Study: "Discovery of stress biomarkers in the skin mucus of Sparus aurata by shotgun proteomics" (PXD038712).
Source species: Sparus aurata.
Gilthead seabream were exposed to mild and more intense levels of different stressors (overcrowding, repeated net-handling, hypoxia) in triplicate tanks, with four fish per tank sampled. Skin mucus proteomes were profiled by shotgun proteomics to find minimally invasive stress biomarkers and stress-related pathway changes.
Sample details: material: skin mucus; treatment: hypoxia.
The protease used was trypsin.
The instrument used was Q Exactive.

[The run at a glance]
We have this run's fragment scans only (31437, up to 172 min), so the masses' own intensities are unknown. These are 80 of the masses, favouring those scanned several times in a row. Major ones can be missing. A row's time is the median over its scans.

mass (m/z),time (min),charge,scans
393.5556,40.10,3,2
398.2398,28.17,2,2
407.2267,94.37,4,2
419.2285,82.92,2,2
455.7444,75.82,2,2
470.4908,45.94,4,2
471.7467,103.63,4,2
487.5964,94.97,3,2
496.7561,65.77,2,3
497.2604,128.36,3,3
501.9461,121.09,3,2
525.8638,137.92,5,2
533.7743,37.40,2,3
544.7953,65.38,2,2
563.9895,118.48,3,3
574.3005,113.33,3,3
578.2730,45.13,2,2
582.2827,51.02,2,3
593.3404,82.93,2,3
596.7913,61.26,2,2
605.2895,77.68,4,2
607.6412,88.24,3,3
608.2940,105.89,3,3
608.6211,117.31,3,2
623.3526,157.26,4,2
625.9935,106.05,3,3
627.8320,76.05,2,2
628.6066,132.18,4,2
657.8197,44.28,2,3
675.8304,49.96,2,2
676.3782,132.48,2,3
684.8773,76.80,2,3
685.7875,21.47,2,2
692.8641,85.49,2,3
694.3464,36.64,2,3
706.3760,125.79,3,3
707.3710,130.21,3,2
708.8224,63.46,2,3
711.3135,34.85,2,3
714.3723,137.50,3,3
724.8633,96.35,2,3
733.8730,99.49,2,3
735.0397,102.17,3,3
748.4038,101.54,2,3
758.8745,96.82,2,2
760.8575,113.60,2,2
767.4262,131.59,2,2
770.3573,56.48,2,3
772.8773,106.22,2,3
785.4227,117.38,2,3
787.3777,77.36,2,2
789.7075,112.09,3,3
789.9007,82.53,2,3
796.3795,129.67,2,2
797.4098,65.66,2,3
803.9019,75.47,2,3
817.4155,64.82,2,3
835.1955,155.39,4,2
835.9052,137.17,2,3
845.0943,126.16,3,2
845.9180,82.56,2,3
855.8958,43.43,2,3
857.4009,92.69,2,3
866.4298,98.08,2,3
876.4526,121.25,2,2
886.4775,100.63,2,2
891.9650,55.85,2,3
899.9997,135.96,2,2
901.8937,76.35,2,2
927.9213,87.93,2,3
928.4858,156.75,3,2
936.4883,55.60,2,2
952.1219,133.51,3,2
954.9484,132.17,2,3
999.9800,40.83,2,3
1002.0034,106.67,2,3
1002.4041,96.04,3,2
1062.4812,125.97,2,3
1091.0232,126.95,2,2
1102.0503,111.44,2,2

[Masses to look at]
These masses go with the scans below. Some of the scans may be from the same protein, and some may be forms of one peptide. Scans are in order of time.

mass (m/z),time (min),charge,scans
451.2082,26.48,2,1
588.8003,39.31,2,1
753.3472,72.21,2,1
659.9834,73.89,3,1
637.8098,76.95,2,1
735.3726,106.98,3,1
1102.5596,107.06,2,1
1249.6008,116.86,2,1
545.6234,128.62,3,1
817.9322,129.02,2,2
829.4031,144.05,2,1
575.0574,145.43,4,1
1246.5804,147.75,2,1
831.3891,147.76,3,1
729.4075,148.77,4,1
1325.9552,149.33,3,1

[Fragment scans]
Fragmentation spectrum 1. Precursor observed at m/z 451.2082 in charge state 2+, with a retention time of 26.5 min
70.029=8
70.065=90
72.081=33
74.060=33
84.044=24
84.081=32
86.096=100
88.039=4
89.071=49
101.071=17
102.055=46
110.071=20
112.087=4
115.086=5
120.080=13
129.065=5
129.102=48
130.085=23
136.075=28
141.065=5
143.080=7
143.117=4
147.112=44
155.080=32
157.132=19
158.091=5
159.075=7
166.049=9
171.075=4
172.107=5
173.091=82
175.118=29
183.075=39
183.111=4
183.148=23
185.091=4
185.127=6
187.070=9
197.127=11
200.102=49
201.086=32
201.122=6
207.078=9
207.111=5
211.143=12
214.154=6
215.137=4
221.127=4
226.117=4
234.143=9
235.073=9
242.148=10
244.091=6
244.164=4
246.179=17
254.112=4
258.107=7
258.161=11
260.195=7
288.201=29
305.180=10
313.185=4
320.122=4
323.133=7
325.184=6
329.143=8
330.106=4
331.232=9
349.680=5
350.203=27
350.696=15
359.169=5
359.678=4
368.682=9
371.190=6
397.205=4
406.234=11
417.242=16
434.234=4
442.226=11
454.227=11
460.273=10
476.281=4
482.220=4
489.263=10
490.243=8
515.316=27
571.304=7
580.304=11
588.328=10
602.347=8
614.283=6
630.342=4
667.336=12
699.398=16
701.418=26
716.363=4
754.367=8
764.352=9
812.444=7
Candidates:
  M[+15.9949]SSYELR - very strong
Protein: Calpain 9 (CAPN9, A0A671TLG5)
What each peak is: 175.118 is y1, 288.201 is y2, 417.242 is y3, 580.304 is y4, 667.336 is y5, 754.367 is y6, 235.073 is b2, 158.091 is y1-NH3, 368.682 is y6-H2O++, 171.075 is b2-CH4SO, 258.107 is b3-CH4SO, 207.078 is a2, 84.044 is Imm-E-H2O, 86.096 is Imm-L/I, 102.055 is Imm-E, 112.087 is Imm-R-NH3, 136.075 is Imm-Y

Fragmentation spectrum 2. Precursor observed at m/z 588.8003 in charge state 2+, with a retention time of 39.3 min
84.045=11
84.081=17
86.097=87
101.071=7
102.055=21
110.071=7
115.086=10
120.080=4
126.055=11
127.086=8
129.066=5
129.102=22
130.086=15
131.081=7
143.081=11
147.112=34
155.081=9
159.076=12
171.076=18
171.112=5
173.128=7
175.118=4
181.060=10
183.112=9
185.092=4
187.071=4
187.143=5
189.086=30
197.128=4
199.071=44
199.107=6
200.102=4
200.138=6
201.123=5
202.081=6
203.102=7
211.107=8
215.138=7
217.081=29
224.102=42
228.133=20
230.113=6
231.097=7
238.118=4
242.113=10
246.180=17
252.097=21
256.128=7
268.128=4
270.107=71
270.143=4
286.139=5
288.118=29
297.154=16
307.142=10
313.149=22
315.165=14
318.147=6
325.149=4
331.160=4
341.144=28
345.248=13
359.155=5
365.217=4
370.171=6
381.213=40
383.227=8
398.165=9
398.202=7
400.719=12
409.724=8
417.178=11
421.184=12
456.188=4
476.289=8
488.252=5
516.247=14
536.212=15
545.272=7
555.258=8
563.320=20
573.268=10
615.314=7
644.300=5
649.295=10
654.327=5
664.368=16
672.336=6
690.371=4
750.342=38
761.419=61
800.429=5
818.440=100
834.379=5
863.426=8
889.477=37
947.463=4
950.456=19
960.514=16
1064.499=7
Candidates:
  ESAAGPTSMVVK - very strong
Protein: Carnitine deficiency-associated gene expressed in ventricle 3 (CDV3, A0A671XH40)
What each peak is: 147.112 is y1, 246.180 is y2, 345.248 is y3, 476.289 is y4, 563.320 is y5, 664.368 is y6, 761.419 is y7, 381.213 is y7++, 818.440 is y8, 409.724 is y8++, 889.477 is y9, 960.514 is y10, 217.081 is b2, 288.118 is b3, 359.155 is b4, 129.102 is y1-H2O, 130.086 is y1-NH3, 800.429 is y8-H2O, 400.719 is y8-H2O++, 199.071 is b2-H2O, 270.107 is b3-H2O, 341.144 is b4-H2O, 398.165 is b5-H2O, 102.055 is a1, 189.086 is a2, 331.160 is a4, 101.071 is internal AG-CO, 115.086 is internal AA-CO, 127.086 is internal GP-CO, 129.066 is internal AG, 131.081 is internal SA-CO, 143.081 is internal AA, 155.081 is internal GP, 159.076 is internal SA, 171.112 is internal PT-CO, 199.107 is internal PT, 200.102 is internal AAG, 230.113 is internal SAA, 238.118 is internal GPT-H2O, 256.128 is internal GPT, 268.128 is internal PTS-H2O, 286.139 is internal PTS, 297.154 is internal AAGP, 318.147 is internal SMV, 417.178 is internal PTSM, 516.247 is internal PTSMV, 615.314 is internal PTSMVV, 84.045 is Imm-E-H2O, 84.081 is Imm-K-NH3

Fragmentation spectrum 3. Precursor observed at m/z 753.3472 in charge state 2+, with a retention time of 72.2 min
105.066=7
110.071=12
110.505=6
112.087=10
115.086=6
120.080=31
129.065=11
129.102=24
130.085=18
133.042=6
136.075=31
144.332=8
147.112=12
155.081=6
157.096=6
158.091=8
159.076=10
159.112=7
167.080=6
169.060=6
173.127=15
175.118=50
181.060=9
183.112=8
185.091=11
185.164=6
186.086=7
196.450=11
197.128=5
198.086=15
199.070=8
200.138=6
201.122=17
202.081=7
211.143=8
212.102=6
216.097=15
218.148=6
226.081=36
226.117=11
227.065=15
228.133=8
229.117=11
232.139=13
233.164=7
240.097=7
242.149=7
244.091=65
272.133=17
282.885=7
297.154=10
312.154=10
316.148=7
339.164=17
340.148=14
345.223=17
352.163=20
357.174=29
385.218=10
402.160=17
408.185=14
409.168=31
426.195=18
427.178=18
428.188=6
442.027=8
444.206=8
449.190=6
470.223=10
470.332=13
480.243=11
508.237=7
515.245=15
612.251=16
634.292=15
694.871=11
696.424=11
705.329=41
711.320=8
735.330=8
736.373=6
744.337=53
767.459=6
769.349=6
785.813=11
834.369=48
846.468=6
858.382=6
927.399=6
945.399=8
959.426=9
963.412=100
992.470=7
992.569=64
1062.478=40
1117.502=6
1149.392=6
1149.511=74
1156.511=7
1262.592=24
Candidates:
  QDLSVEEAC[+57.0215]ELGR - very strong
Protein: Proteasome subunit beta (PSMB5, A0A671X116)
What each peak is: 175.118 is y1, 232.139 is y2, 345.223 is y3, 634.292 is y5, 705.329 is y6, 834.369 is y7, 963.412 is y8, 1062.478 is y9, 1149.511 is y10, 1262.592 is y11, 244.091 is b2, 357.174 is b3, 444.206 is b4, 158.091 is y1-NH3, 945.399 is y8-H2O, 226.081 is b2-H2O, 227.065 is b2-NH3, 339.164 is b3-H2O, 340.148 is b3-NH3, 426.195 is b4-H2O, 427.178 is b4-NH3, 216.097 is a2, 744.337 is precursor-H2O++, 173.127 is internal LS-CO, 183.112 is internal LS-H2O, 201.122 is internal LS, 229.117 is internal DL, 316.148 is internal DLS, 112.087 is Imm-R-NH3, 133.042 is Imm-C(cam)

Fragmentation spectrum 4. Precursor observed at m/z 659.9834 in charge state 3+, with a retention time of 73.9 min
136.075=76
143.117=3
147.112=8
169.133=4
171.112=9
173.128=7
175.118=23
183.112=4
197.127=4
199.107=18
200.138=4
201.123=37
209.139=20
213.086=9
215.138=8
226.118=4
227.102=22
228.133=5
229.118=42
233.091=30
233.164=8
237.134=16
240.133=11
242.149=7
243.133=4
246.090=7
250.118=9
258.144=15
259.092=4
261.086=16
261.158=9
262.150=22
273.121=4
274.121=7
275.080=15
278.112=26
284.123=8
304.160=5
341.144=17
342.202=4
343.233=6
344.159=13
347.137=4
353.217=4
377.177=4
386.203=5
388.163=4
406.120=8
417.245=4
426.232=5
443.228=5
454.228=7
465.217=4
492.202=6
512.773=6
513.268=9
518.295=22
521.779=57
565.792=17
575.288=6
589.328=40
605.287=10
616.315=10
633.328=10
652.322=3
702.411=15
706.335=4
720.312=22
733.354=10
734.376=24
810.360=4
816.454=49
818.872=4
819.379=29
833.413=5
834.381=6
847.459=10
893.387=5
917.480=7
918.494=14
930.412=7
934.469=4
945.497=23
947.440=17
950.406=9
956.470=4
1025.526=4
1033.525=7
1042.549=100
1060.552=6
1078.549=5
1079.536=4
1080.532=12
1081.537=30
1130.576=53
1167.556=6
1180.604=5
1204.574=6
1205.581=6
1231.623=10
Candidates:
  VEIC[+57.0215]NMTPDALTDNTKR - very strong
Protein: Calpain 9 (CAPN9, A0A671TLG5)
What each peak is: 175.118 is y1, 633.328 is y5, 734.376 is y6, 847.459 is y7, 918.494 is y8, 1033.525 is y9, 1130.576 is y10, 565.792 is y10++, 1231.623 is y11, 616.315 is y11++, 818.872 is y14++, 229.118 is b2, 342.202 is b3, 810.360 is y14-NH3++, 201.123 is a2, 284.123 is internal PDA, 347.137 is internal NMT, 388.163 is internal IC[+57.0215]N, 406.120 is internal C[+57.0215]NM

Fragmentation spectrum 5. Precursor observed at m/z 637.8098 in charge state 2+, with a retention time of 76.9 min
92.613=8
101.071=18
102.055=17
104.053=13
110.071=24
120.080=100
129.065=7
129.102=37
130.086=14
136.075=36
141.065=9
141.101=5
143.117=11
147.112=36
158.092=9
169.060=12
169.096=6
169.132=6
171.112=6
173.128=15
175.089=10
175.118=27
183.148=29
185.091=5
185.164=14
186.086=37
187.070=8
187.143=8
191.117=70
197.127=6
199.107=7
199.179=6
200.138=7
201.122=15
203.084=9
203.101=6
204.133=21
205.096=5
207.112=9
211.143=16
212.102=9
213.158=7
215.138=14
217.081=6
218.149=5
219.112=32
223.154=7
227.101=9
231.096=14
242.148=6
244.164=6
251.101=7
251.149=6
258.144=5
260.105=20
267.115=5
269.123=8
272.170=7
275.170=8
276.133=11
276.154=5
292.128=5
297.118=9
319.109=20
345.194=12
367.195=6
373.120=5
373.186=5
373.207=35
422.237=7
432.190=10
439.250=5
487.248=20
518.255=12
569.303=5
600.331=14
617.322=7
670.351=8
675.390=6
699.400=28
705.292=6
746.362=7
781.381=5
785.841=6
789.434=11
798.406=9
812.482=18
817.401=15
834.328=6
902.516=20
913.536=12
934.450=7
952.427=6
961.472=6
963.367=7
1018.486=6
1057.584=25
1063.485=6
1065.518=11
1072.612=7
Candidates:
  ANAGYQTFFAGK - very strong
Protein: N-acetylglucosamine-6-sulfatase (GNS, A0A671XAC5)
What each peak is: 147.112 is y1, 204.133 is y2, 275.170 is y3, 422.237 is y4, 569.303 is y5, 670.351 is y6, 798.406 is y7, 961.472 is y8, 1018.486 is y9, 186.086 is b2, 129.102 is y1-H2O, 130.086 is y1-NH3, 258.144 is y3-NH3, 781.381 is y7-NH3, 169.060 is b2-NH3, 297.118 is b4-NH3, 158.092 is a2, 292.128 is internal AGY, 101.071 is Imm-Q, 120.080 is Imm-F, 136.075 is Imm-Y
Probably mixed in: AFGSTIVINPEK (2+), giving 219.112 is b2, 276.133 is b3, 276.154 is y2, 373.207 is y3, 487.248 is y4, 600.331 is y5, 699.400 is y6, 812.482 is y7, 913.536 is y8, 1057.584 is y10

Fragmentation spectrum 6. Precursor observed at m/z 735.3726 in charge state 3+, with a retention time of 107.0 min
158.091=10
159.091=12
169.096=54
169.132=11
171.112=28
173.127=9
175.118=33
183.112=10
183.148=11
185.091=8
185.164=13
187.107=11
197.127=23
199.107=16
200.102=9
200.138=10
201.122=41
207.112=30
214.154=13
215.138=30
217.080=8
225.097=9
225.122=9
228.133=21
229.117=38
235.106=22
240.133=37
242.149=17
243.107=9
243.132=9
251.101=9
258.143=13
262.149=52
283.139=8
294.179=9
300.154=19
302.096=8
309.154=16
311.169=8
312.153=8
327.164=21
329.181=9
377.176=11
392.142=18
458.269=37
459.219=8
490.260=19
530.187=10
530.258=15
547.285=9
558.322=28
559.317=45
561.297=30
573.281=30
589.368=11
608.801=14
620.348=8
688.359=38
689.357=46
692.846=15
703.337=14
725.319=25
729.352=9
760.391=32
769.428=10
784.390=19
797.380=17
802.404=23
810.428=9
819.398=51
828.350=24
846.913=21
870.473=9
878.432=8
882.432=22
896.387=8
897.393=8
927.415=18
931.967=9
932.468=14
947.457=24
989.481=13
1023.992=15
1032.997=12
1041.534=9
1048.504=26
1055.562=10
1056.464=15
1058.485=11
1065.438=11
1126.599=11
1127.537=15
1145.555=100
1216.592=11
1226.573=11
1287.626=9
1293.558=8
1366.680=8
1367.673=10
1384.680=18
Candidates:
  QLSFASSVPAAPTQMETPVSR - very strong
Protein: U4/U6 small nuclear ribonucleoprotein Prp3 (PRPF3, A0A671WNI9)
What each peak is: 175.118 is y1, 262.149 is y2, 458.269 is y4, 559.317 is y5, 688.359 is y6, 819.398 is y7, 947.457 is y8, 1048.504 is y9, 1145.555 is y10, 573.281 is y10++, 1216.592 is y11, 608.801 is y11++, 1287.626 is y12, 1384.680 is y13, 692.846 is y13++, 242.149 is b2, 329.181 is b3, 547.285 is b5, 158.091 is y1-NH3, 1127.537 is y10-H2O, 1366.680 is y13-H2O, 225.122 is b2-NH3, 311.169 is b3-H2O, 312.153 is b3-NH3, 459.219 is b4-NH3, 530.258 is b5-NH3, 703.337 is b7-H2O, 802.404 is b8-H2O, 1041.534 is b11-H2O, 214.154 is a2, 240.133 is internal PAA, 309.154 is internal PTQ-H2O, 327.164 is internal PTQ, 1367.673 is y13-H2O 13C

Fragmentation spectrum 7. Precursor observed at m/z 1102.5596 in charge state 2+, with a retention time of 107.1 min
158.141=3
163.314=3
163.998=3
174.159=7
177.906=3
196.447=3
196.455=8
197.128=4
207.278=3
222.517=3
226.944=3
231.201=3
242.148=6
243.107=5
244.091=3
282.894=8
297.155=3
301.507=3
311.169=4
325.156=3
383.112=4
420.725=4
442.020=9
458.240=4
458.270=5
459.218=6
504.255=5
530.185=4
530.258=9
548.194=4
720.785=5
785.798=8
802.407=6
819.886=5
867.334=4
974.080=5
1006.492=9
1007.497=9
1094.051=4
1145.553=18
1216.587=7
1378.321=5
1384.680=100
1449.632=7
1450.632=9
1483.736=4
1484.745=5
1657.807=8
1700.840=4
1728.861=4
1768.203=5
The same neutral mass as scan 6, in a different charge state and at about the same time. The peaks in common include that scan's b2, y4, y10, y11 and y13.
Candidates:
  QLSFASSVPAAPTQMETPVSR - strong
Protein: U4/U6 small nuclear ribonucleoprotein Prp3 (PRPF3, A0A671WNI9)
What each peak is: 458.270 is y4, 1145.553 is y10, 1216.587 is y11, 1384.680 is y13, 1483.736 is y14, 1657.807 is y16, 1728.861 is y17, 242.148 is b2, 311.169 is b3-H2O, 458.240 is b4-H2O, 459.218 is b4-NH3, 530.258 is b5-NH3, 802.407 is b8-H2O, 197.128 is internal VP, 1484.745 is y14 13C

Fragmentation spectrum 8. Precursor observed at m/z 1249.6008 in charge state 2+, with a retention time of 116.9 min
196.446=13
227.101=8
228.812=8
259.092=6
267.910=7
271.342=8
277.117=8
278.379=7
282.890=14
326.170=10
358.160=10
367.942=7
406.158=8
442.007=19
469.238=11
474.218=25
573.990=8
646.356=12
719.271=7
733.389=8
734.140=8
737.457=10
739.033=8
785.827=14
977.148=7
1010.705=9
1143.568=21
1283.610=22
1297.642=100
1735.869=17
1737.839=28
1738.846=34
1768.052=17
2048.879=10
Candidates:
  FEEVEEPEVIPGPPSESPGMLTK - strong
Protein: U4/U6 small nuclear ribonucleoprotein Prp3 (PRPF3, A0A671WNI9)
What each peak is: 646.356 is y6, 733.389 is y7, 1143.568 is y11, 1297.642 is y13, 277.117 is b2, 406.158 is b3, 326.170 is internal PEV, 358.160 is internal EEV

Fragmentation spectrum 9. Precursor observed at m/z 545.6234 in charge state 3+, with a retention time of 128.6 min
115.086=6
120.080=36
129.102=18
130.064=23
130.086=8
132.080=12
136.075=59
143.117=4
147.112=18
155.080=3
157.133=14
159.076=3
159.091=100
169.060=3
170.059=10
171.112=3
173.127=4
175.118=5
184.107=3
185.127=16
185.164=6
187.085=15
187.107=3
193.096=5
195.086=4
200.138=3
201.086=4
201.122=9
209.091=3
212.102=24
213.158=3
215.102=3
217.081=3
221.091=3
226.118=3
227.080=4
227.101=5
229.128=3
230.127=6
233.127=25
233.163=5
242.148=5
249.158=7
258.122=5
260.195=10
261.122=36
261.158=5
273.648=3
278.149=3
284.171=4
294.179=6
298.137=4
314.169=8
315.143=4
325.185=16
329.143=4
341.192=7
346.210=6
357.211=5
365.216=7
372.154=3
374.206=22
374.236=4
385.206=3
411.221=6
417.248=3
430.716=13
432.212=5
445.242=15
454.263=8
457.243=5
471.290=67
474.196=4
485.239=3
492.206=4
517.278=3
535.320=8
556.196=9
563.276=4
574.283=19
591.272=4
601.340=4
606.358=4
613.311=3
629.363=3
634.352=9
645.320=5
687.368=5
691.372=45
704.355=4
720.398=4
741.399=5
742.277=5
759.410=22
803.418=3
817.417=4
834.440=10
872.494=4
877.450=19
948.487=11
Candidates:
  IAEPYIAWGYPNLK - very strong
Protein: Large ribosomal subunit protein uL30 (RPL7, A0A671XS97)
What each peak is: 147.112 is y1, 260.195 is y2, 374.236 is y3, 471.290 is y4, 634.352 is y5, 691.372 is y6, 877.450 is y7, 948.487 is y8, 185.127 is b2, 314.169 is b3, 411.221 is b4, 574.283 is b5, 687.368 is b6, 129.102 is y1-H2O, 130.086 is y1-NH3, 357.211 is y3-NH3, 454.263 is y4-NH3, 430.716 is y7-NH3++, 157.133 is a2, 184.107 is internal PN-CO, 201.086 is internal AE, 209.091 is internal EP-H2O, 212.102 is internal PN, 227.101 is internal EP, 230.127 is internal AW-CO, 233.127 is internal PY-CO, 258.122 is internal AW, 261.122 is internal PY, 298.137 is internal AEP, 315.143 is internal AWG, 325.185 is internal PNL, 374.206 is internal PYI, 445.242 is internal PYIA, 136.075 is Imm-Y, 159.091 is Imm-W
Probably mixed in: YGGVDVLVNNAGIAFK (3+), giving 221.091 is b2, 294.179 is y2, 365.216 is y3, 492.206 is b5, 535.320 is y5, 591.272 is b6, 606.358 is y6, 704.355 is b7, 720.398 is y7, 834.440 is y8

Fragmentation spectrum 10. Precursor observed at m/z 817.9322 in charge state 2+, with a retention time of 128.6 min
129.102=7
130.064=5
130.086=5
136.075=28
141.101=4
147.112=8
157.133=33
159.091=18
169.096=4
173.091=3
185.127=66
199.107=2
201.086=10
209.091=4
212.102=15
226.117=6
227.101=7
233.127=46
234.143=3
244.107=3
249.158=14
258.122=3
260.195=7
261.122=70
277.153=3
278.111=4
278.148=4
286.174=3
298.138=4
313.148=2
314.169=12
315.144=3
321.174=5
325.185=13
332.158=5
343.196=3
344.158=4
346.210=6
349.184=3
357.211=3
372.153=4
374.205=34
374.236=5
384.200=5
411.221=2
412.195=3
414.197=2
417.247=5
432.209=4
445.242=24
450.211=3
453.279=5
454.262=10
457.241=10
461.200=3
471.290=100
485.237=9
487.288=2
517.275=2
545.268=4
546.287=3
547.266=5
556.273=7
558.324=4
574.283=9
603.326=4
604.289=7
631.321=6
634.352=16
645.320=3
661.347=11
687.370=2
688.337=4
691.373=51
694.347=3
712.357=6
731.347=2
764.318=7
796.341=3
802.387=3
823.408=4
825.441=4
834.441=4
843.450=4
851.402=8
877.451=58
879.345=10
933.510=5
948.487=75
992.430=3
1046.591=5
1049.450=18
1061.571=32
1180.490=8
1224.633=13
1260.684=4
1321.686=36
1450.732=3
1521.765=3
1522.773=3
The same neutral mass as scan 9, in a different charge state and at about the same time. The peaks in common include that scan's y1, y2, y3, y4, y5, y6, y7 and y8.
Candidates:
  IAEPYIAWGYPNLK - very strong
Protein: Large ribosomal subunit protein uL30 (RPL7, A0A671XS97)
What each peak is: 147.112 is y1, 260.195 is y2, 374.236 is y3, 471.290 is y4, 634.352 is y5, 691.373 is y6, 877.451 is y7, 948.487 is y8, 1061.571 is y9, 1224.633 is y10, 1321.686 is y11, 661.347 is y11++, 1450.732 is y12, 1521.765 is y13, 185.127 is b2, 314.169 is b3, 411.221 is b4, 574.283 is b5, 687.370 is b6, 129.102 is y1-H2O, 130.086 is y1-NH3, 357.211 is y3-NH3, 453.279 is y4-H2O, 454.262 is y4-NH3, 556.273 is b5-H2O, 157.133 is a2, 286.174 is a3, 546.287 is a5, 173.091 is internal AE-CO, 199.107 is internal EP-CO, 201.086 is internal AE, 209.091 is internal EP-H2O, 212.102 is internal PN, 227.101 is internal EP, 233.127 is internal PY-CO, 244.107 is internal WG, 249.158 is internal YI-CO, 258.122 is internal AW, 261.122 is internal PY, 277.153 is internal YI, 298.138 is internal AEP, 315.144 is internal AWG, 325.185 is internal PNL, 374.205 is internal PYI, 445.242 is internal PYIA, 461.200 is internal AEPY, 631.321 is internal PYIAW, 688.337 is internal PYIAWG, 136.075 is Imm-Y, 159.091 is Imm-W, 1522.773 is y13 13C

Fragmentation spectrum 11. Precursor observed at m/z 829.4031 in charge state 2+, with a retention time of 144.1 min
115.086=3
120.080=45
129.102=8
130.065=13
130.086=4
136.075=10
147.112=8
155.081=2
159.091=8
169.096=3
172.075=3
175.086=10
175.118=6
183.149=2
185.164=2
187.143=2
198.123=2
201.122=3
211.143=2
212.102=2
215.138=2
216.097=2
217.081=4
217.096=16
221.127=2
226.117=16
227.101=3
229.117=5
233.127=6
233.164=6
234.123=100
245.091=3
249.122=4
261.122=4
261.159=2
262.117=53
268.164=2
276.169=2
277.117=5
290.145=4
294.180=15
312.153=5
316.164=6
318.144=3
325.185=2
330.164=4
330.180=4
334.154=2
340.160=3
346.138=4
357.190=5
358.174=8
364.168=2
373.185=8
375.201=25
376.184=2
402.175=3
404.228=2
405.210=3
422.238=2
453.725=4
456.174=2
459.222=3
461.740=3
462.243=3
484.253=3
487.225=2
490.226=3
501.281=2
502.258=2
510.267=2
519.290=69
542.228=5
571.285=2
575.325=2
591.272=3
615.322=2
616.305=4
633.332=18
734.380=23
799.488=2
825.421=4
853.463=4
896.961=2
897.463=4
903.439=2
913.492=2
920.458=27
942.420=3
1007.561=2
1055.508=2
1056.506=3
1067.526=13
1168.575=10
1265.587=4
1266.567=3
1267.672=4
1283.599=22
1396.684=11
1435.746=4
Candidates:
  NFIDTFWTNPQFK - very strong
Protein: Calpain 9 (CAPN9, A0A671TLG5)
What each peak is: 147.112 is y1, 294.180 is y2, 422.238 is y3, 519.290 is y4, 633.332 is y5, 734.380 is y6, 920.458 is y7, 1067.526 is y8, 1168.575 is y9, 1283.599 is y10, 1396.684 is y11, 262.117 is b2, 375.201 is b3, 490.226 is b4, 591.272 is b5, 129.102 is y1-H2O, 130.086 is y1-NH3, 276.169 is y2-H2O, 404.228 is y3-H2O, 405.210 is y3-NH3, 501.281 is y4-H2O, 616.305 is y5-NH3, 903.439 is y7-NH3, 1265.587 is y10-H2O, 1266.567 is y10-NH3, 245.091 is b2-NH3, 357.190 is b3-H2O, 358.174 is b3-NH3, 234.123 is a2, 198.123 is internal PQ-CO, 201.122 is internal ID-CO, 212.102 is internal NP, 216.097 is internal TN, 217.081 is internal DT, 221.127 is internal TF-CO, 226.117 is internal PQ, 229.117 is internal ID, 233.164 is internal FI-CO, 249.122 is internal TF, 261.159 is internal FI, 312.153 is internal IDT-H2O, 330.164 is internal IDT, 334.154 is internal FW, 340.160 is internal NPQ, 373.185 is internal PQF, 376.184 is internal FID, 402.175 is internal WTN, 487.225 is internal NPQF, 120.080 is Imm-F, 159.091 is Imm-W

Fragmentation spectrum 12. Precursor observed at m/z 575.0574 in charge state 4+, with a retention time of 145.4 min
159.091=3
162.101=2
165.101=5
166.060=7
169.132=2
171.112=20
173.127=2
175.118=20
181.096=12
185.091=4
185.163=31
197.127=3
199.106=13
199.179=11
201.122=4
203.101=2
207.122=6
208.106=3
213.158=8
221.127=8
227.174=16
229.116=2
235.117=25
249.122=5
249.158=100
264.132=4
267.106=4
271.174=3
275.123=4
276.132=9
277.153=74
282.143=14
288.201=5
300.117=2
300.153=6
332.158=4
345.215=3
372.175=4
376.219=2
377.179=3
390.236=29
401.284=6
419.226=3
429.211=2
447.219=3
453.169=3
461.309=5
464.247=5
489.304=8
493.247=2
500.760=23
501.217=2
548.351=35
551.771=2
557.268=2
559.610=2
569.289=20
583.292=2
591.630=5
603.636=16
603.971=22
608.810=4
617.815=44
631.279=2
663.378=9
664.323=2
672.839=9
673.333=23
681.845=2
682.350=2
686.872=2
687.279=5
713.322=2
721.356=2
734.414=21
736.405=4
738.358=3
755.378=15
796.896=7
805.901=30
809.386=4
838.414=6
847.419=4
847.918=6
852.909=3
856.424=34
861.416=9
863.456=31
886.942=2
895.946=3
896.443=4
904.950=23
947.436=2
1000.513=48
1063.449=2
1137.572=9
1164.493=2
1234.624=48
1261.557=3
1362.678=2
Candidates:
  YLLVPTTFQPHHEADFLIR - very strong
Protein: Calpain 9 (CAPN9, A0A671TLG5)
What each peak is: 175.118 is y1, 288.201 is y2, 401.284 is y3, 548.351 is y4, 663.378 is y5, 734.414 is y6, 863.456 is y7, 1000.513 is y8, 500.760 is y8++, 1137.572 is y9, 569.289 is y9++, 1234.624 is y10, 617.815 is y10++, 1362.678 is y11, 681.845 is y11++, 755.378 is y12++, 805.901 is y13++, 856.424 is y14++, 904.950 is y15++, 603.636 is y15+++, 277.153 is b2, 390.236 is b3, 489.304 is b4, 271.174 is y2-NH3, 608.810 is y10-H2O++, 672.839 is y11-H2O++, 673.333 is y11-NH3++, 796.896 is y13-H2O++, 847.419 is y14-H2O++, 847.918 is y14-NH3++, 895.946 is y15-H2O++, 896.443 is y15-NH3++, 249.158 is a2, 461.309 is a4, 169.132 is internal VP-CO, 171.112 is internal PT-CO, 181.096 is internal PT-H2O, 185.091 is internal TT-H2O, 185.163 is internal LV-CO, 197.127 is internal VP, 199.106 is internal PT, 199.179 is internal LL-CO, 203.101 is internal TT, 207.122 is internal PH-CO, 213.158 is internal LV, 221.127 is internal TF-CO, 227.174 is internal LL, 235.117 is internal PH, 249.122 is internal TF, 267.106 is internal HE, 275.123 is internal HH, 276.132 is internal FQ, 282.143 is internal PTT-H2O, 300.153 is internal PTT, 372.175 is internal PHH, 377.179 is internal TFQ, 447.219 is internal PTTF, 453.169 is internal HEAD, 501.217 is internal PHHE, 687.279 is internal PHHEAD, 603.971 is y15+++ 13C, 682.350 is y11++ 13C

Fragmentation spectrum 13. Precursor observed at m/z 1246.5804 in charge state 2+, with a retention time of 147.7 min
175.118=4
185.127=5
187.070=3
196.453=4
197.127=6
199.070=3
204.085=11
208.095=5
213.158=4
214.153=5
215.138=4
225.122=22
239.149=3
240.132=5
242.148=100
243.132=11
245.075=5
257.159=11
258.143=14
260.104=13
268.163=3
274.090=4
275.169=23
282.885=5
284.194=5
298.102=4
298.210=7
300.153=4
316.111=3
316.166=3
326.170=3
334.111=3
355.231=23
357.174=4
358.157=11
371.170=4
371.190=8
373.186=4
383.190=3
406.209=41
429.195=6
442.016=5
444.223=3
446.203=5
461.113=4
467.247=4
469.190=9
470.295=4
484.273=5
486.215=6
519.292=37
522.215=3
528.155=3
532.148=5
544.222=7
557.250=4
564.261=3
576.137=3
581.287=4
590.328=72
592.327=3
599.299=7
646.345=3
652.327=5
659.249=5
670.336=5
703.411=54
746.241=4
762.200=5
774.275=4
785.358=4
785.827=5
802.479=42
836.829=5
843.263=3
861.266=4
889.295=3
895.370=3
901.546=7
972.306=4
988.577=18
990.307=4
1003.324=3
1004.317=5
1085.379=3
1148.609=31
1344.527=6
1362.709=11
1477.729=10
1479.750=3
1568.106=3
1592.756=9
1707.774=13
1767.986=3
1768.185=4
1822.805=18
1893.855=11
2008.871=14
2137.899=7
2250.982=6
Candidates:
  LQLEDADDDDDVC[+57.0215]SVVIALMQK - very strong
Protein: Calpain 9 (CAPN9, A0A671TLG5)
What each peak is: 275.169 is y2, 406.209 is y3, 519.292 is y4, 590.328 is y5, 703.411 is y6, 802.479 is y7, 901.546 is y8, 988.577 is y9, 1148.609 is y10, 1362.709 is y12, 1477.729 is y13, 1592.756 is y14, 1707.774 is y15, 1822.805 is y16, 1893.855 is y17, 2008.871 is y18, 2137.899 is y19, 2250.982 is y20, 242.148 is b2, 355.231 is b3, 484.273 is b4, 599.299 is b5, 670.336 is b6, 785.358 is b7, 1344.527 is b12, 257.159 is y2-H2O, 258.143 is y2-NH3, 225.122 is b2-NH3, 467.247 is b4-NH3, 581.287 is b5-H2O, 652.327 is b6-H2O, 214.153 is a2, 185.127 is internal IA, 187.070 is internal DA, 213.158 is internal VI, 215.138 is internal LE-CO, 243.132 is internal LE, 245.075 is internal ED, 260.104 is internal VC[+57.0215], 284.194 is internal VIA, 298.102 is internal EDA-H2O, 298.210 is internal IAL, 316.111 is internal EDA, 316.166 is internal ALM, 358.157 is internal LED, 371.190 is internal QLE, 373.186 is internal LMQ, 429.195 is internal LEDA, 444.223 is internal ALMQ, 446.203 is internal VC[+57.0215]SV, 461.113 is internal DDDD, 486.215 is internal QLED

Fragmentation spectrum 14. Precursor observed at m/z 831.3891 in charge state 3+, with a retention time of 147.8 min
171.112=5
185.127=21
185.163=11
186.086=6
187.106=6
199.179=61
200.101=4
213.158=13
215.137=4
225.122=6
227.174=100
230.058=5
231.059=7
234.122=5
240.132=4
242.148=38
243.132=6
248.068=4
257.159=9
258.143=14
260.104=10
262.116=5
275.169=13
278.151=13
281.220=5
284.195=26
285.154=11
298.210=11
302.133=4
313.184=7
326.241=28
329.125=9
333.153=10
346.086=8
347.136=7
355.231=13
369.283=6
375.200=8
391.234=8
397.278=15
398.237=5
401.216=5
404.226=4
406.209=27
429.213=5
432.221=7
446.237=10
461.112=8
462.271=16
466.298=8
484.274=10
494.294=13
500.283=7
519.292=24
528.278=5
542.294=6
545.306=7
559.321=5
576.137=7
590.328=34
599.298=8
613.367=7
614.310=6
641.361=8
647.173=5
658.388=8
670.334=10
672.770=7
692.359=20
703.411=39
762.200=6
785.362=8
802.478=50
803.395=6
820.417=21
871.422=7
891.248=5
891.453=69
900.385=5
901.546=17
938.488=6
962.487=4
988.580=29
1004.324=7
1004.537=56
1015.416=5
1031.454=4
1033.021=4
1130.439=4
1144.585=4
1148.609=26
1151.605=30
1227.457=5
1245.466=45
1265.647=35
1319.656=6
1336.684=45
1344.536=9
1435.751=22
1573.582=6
Same neutral mass as scan 13, in a different charge state and at about the same time. The peaks in common include that scan's y3, y4, y5, y6, y7, y8, y9 and y10.
Candidates:
  LQLEDADDDDDVC[+57.0215]SVVIALMQK - very strong
Protein: Calpain 9 (CAPN9, A0A671TLG5)
What each peak is: 275.169 is y2, 406.209 is y3, 519.292 is y4, 590.328 is y5, 703.411 is y6, 802.478 is y7, 901.546 is y8, 988.580 is y9, 1148.609 is y10, 242.148 is b2, 355.231 is b3, 484.274 is b4, 599.298 is b5, 670.334 is b6, 785.362 is b7, 900.385 is b8, 1015.416 is b9, 1130.439 is b10, 1245.466 is b11, 1344.536 is b12, 257.159 is y2-H2O, 258.143 is y2-NH3, 225.122 is b2-NH3, 1227.457 is b11-H2O, 1573.582 is b14-H2O, 284.195 is internal VIA, 298.210 is internal IAL, 329.125 is internal VC[+57.0215]S-H2O, 346.086 is internal DDD, 347.136 is internal VC[+57.0215]S, 397.278 is internal VIAL, 461.112 is internal DDDD

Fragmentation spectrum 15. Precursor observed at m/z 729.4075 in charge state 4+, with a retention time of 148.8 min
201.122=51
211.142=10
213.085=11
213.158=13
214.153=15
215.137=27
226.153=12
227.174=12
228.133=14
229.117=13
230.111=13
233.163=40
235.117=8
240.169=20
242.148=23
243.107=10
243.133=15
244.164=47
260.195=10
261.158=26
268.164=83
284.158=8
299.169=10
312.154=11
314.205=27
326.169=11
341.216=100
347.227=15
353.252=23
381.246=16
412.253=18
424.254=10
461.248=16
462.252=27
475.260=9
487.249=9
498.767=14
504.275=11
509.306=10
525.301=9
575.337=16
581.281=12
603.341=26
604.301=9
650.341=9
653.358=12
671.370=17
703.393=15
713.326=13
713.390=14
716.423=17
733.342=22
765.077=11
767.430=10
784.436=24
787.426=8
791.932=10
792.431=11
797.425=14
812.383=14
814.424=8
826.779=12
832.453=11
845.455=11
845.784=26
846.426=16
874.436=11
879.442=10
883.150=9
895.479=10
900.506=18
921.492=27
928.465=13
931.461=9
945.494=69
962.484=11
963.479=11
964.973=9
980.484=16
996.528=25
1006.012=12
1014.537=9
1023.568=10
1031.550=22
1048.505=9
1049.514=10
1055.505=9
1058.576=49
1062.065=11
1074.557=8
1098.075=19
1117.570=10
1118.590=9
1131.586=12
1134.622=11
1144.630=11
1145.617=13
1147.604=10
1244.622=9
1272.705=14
Candidates:
  PGILGALGNTGPHNLVALANLHAMGIAPPK - strong
Protein: U4/U6 small nuclear ribonucleoprotein Prp3 (PRPF3, A0A671WNI9)
What each peak is: 244.164 is y2, 341.216 is y3, 412.253 is y4, 713.390 is y7, 784.436 is y8, 921.492 is y9, 461.248 is y9++, 1118.590 is y22++, 765.077 is y23+++, 845.455 is y26+++, 883.150 is y27+++, 268.164 is b3, 381.246 is b4, 509.306 is b6, 650.341 is b14++, 791.932 is b17++, 797.425 is b25+++, 226.153 is y2-H2O, 1131.586 is y11-NH3, 1031.550 is b12-NH3, 240.169 is a3, 353.252 is a4, 242.148 is internal LGA, 299.169 is internal LAN, 792.431 is b17++ 13C, 845.784 is y26+++ 13C

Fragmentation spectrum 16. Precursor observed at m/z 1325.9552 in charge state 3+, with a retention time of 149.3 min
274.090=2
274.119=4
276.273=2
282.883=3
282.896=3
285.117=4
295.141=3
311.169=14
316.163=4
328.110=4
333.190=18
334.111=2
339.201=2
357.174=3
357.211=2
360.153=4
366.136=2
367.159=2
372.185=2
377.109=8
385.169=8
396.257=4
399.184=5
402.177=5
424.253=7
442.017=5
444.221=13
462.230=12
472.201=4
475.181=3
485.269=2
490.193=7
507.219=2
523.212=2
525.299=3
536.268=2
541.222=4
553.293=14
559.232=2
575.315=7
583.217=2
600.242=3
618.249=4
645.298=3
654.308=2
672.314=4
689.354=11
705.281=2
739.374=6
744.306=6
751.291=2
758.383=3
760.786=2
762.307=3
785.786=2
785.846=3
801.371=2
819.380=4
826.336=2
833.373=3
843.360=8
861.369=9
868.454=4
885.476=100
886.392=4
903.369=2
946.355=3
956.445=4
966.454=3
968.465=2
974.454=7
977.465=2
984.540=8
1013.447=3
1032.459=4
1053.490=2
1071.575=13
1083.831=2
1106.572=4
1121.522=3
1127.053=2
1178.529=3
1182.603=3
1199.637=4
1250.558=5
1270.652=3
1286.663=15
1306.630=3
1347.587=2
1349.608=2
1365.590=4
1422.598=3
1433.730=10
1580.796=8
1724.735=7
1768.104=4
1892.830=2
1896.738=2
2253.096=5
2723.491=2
Candidates:
  SEC[+57.0215]LQSGVLFEDPDFPATDSSLFFSQSVPVNIEWK - very strong
Protein: Calpain 9 (CAPN9, A0A671TLG5)
What each peak is: 333.190 is y2, 462.230 is y3, 575.315 is y4, 689.354 is y5, 885.476 is y7, 984.540 is y8, 1071.575 is y9, 1199.637 is y10, 1286.663 is y11, 1433.730 is y12, 1580.796 is y13, 377.109 is b3, 490.193 is b4, 618.249 is b5, 705.281 is b6, 762.307 is b7, 861.369 is b8, 974.454 is b9, 1121.522 is b10, 1250.558 is b11, 1365.590 is b12, 1724.735 is b15, 1892.830 is b17, 316.163 is y2-NH3, 444.221 is y3-H2O, 868.454 is y7-NH3, 1182.603 is y10-NH3, 600.242 is b5-H2O, 843.360 is b8-H2O, 956.445 is b9-H2O, 1347.587 is b12-H2O, 833.373 is a8, 274.119 is internal C[+57.0215]L, 295.141 is internal FF, 311.169 is internal PVN, 328.110 is internal DPD, 357.174 is internal NIE, 357.211 is internal SGVL, 360.153 is internal PDF, 372.185 is internal QSGV, 385.169 is internal PATD, 402.177 is internal C[+57.0215]LQ, 424.253 is internal PVNI, 472.201 is internal PATDS, 475.181 is internal DPDF, 553.293 is internal PVNIE, 559.232 is internal PATDSS, 739.374 is internal PVNIEW

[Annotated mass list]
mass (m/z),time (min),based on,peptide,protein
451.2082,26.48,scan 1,M[+15.9949]SSYELR,CAPN9
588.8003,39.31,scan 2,ESAAGPTSMVVK,CDV3
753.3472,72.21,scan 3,QDLSVEEAC[+57.0215]ELGR,PSMB5
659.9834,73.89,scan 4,VEIC[+57.0215]NMTPDALTDNTKR,CAPN9
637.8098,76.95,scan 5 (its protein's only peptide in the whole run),ANAGYQTFFAGK,GNS (rests on one peptide)
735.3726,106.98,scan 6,QLSFASSVPAAPTQMETPVSR,PRPF3
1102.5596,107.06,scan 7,QLSFASSVPAAPTQMETPVSR,PRPF3
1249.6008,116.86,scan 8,FEEVEEPEVIPGPPSESPGMLTK,PRPF3
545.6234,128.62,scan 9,IAEPYIAWGYPNLK,RPL7
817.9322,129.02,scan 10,IAEPYIAWGYPNLK,RPL7
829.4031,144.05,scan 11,NFIDTFWTNPQFK,CAPN9
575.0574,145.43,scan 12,YLLVPTTFQPHHEADFLIR,CAPN9
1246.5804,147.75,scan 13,LQLEDADDDDDVC[+57.0215]SVVIALMQK,CAPN9
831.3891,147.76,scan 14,LQLEDADDDDDVC[+57.0215]SVVIALMQK,CAPN9
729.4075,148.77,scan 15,PGILGALGNTGPHNLVALANLHAMGIAPPK,PRPF3
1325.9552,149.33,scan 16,SEC[+57.0215]LQSGVLFEDPDFPATDSSLFFSQSVPVNIEWK,CAPN9

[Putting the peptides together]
- Scans 1, 4, 11, 12, 13, 14 and 16: 6 peptides of Calpain 9 (CAPN9, A0A671TLG5). These scans cover residues 30-64, 326-342, 364-398, 461-479 and 606-612 of its 685 residues.
- Scans 6, 7, 8 and 15: 3 peptides of U4/U6 small nuclear ribonucleoprotein Prp3 (PRPF3, A0A671WNI9). These scans cover residues 124-146, 166-186 and 236-265 of its 702 residues.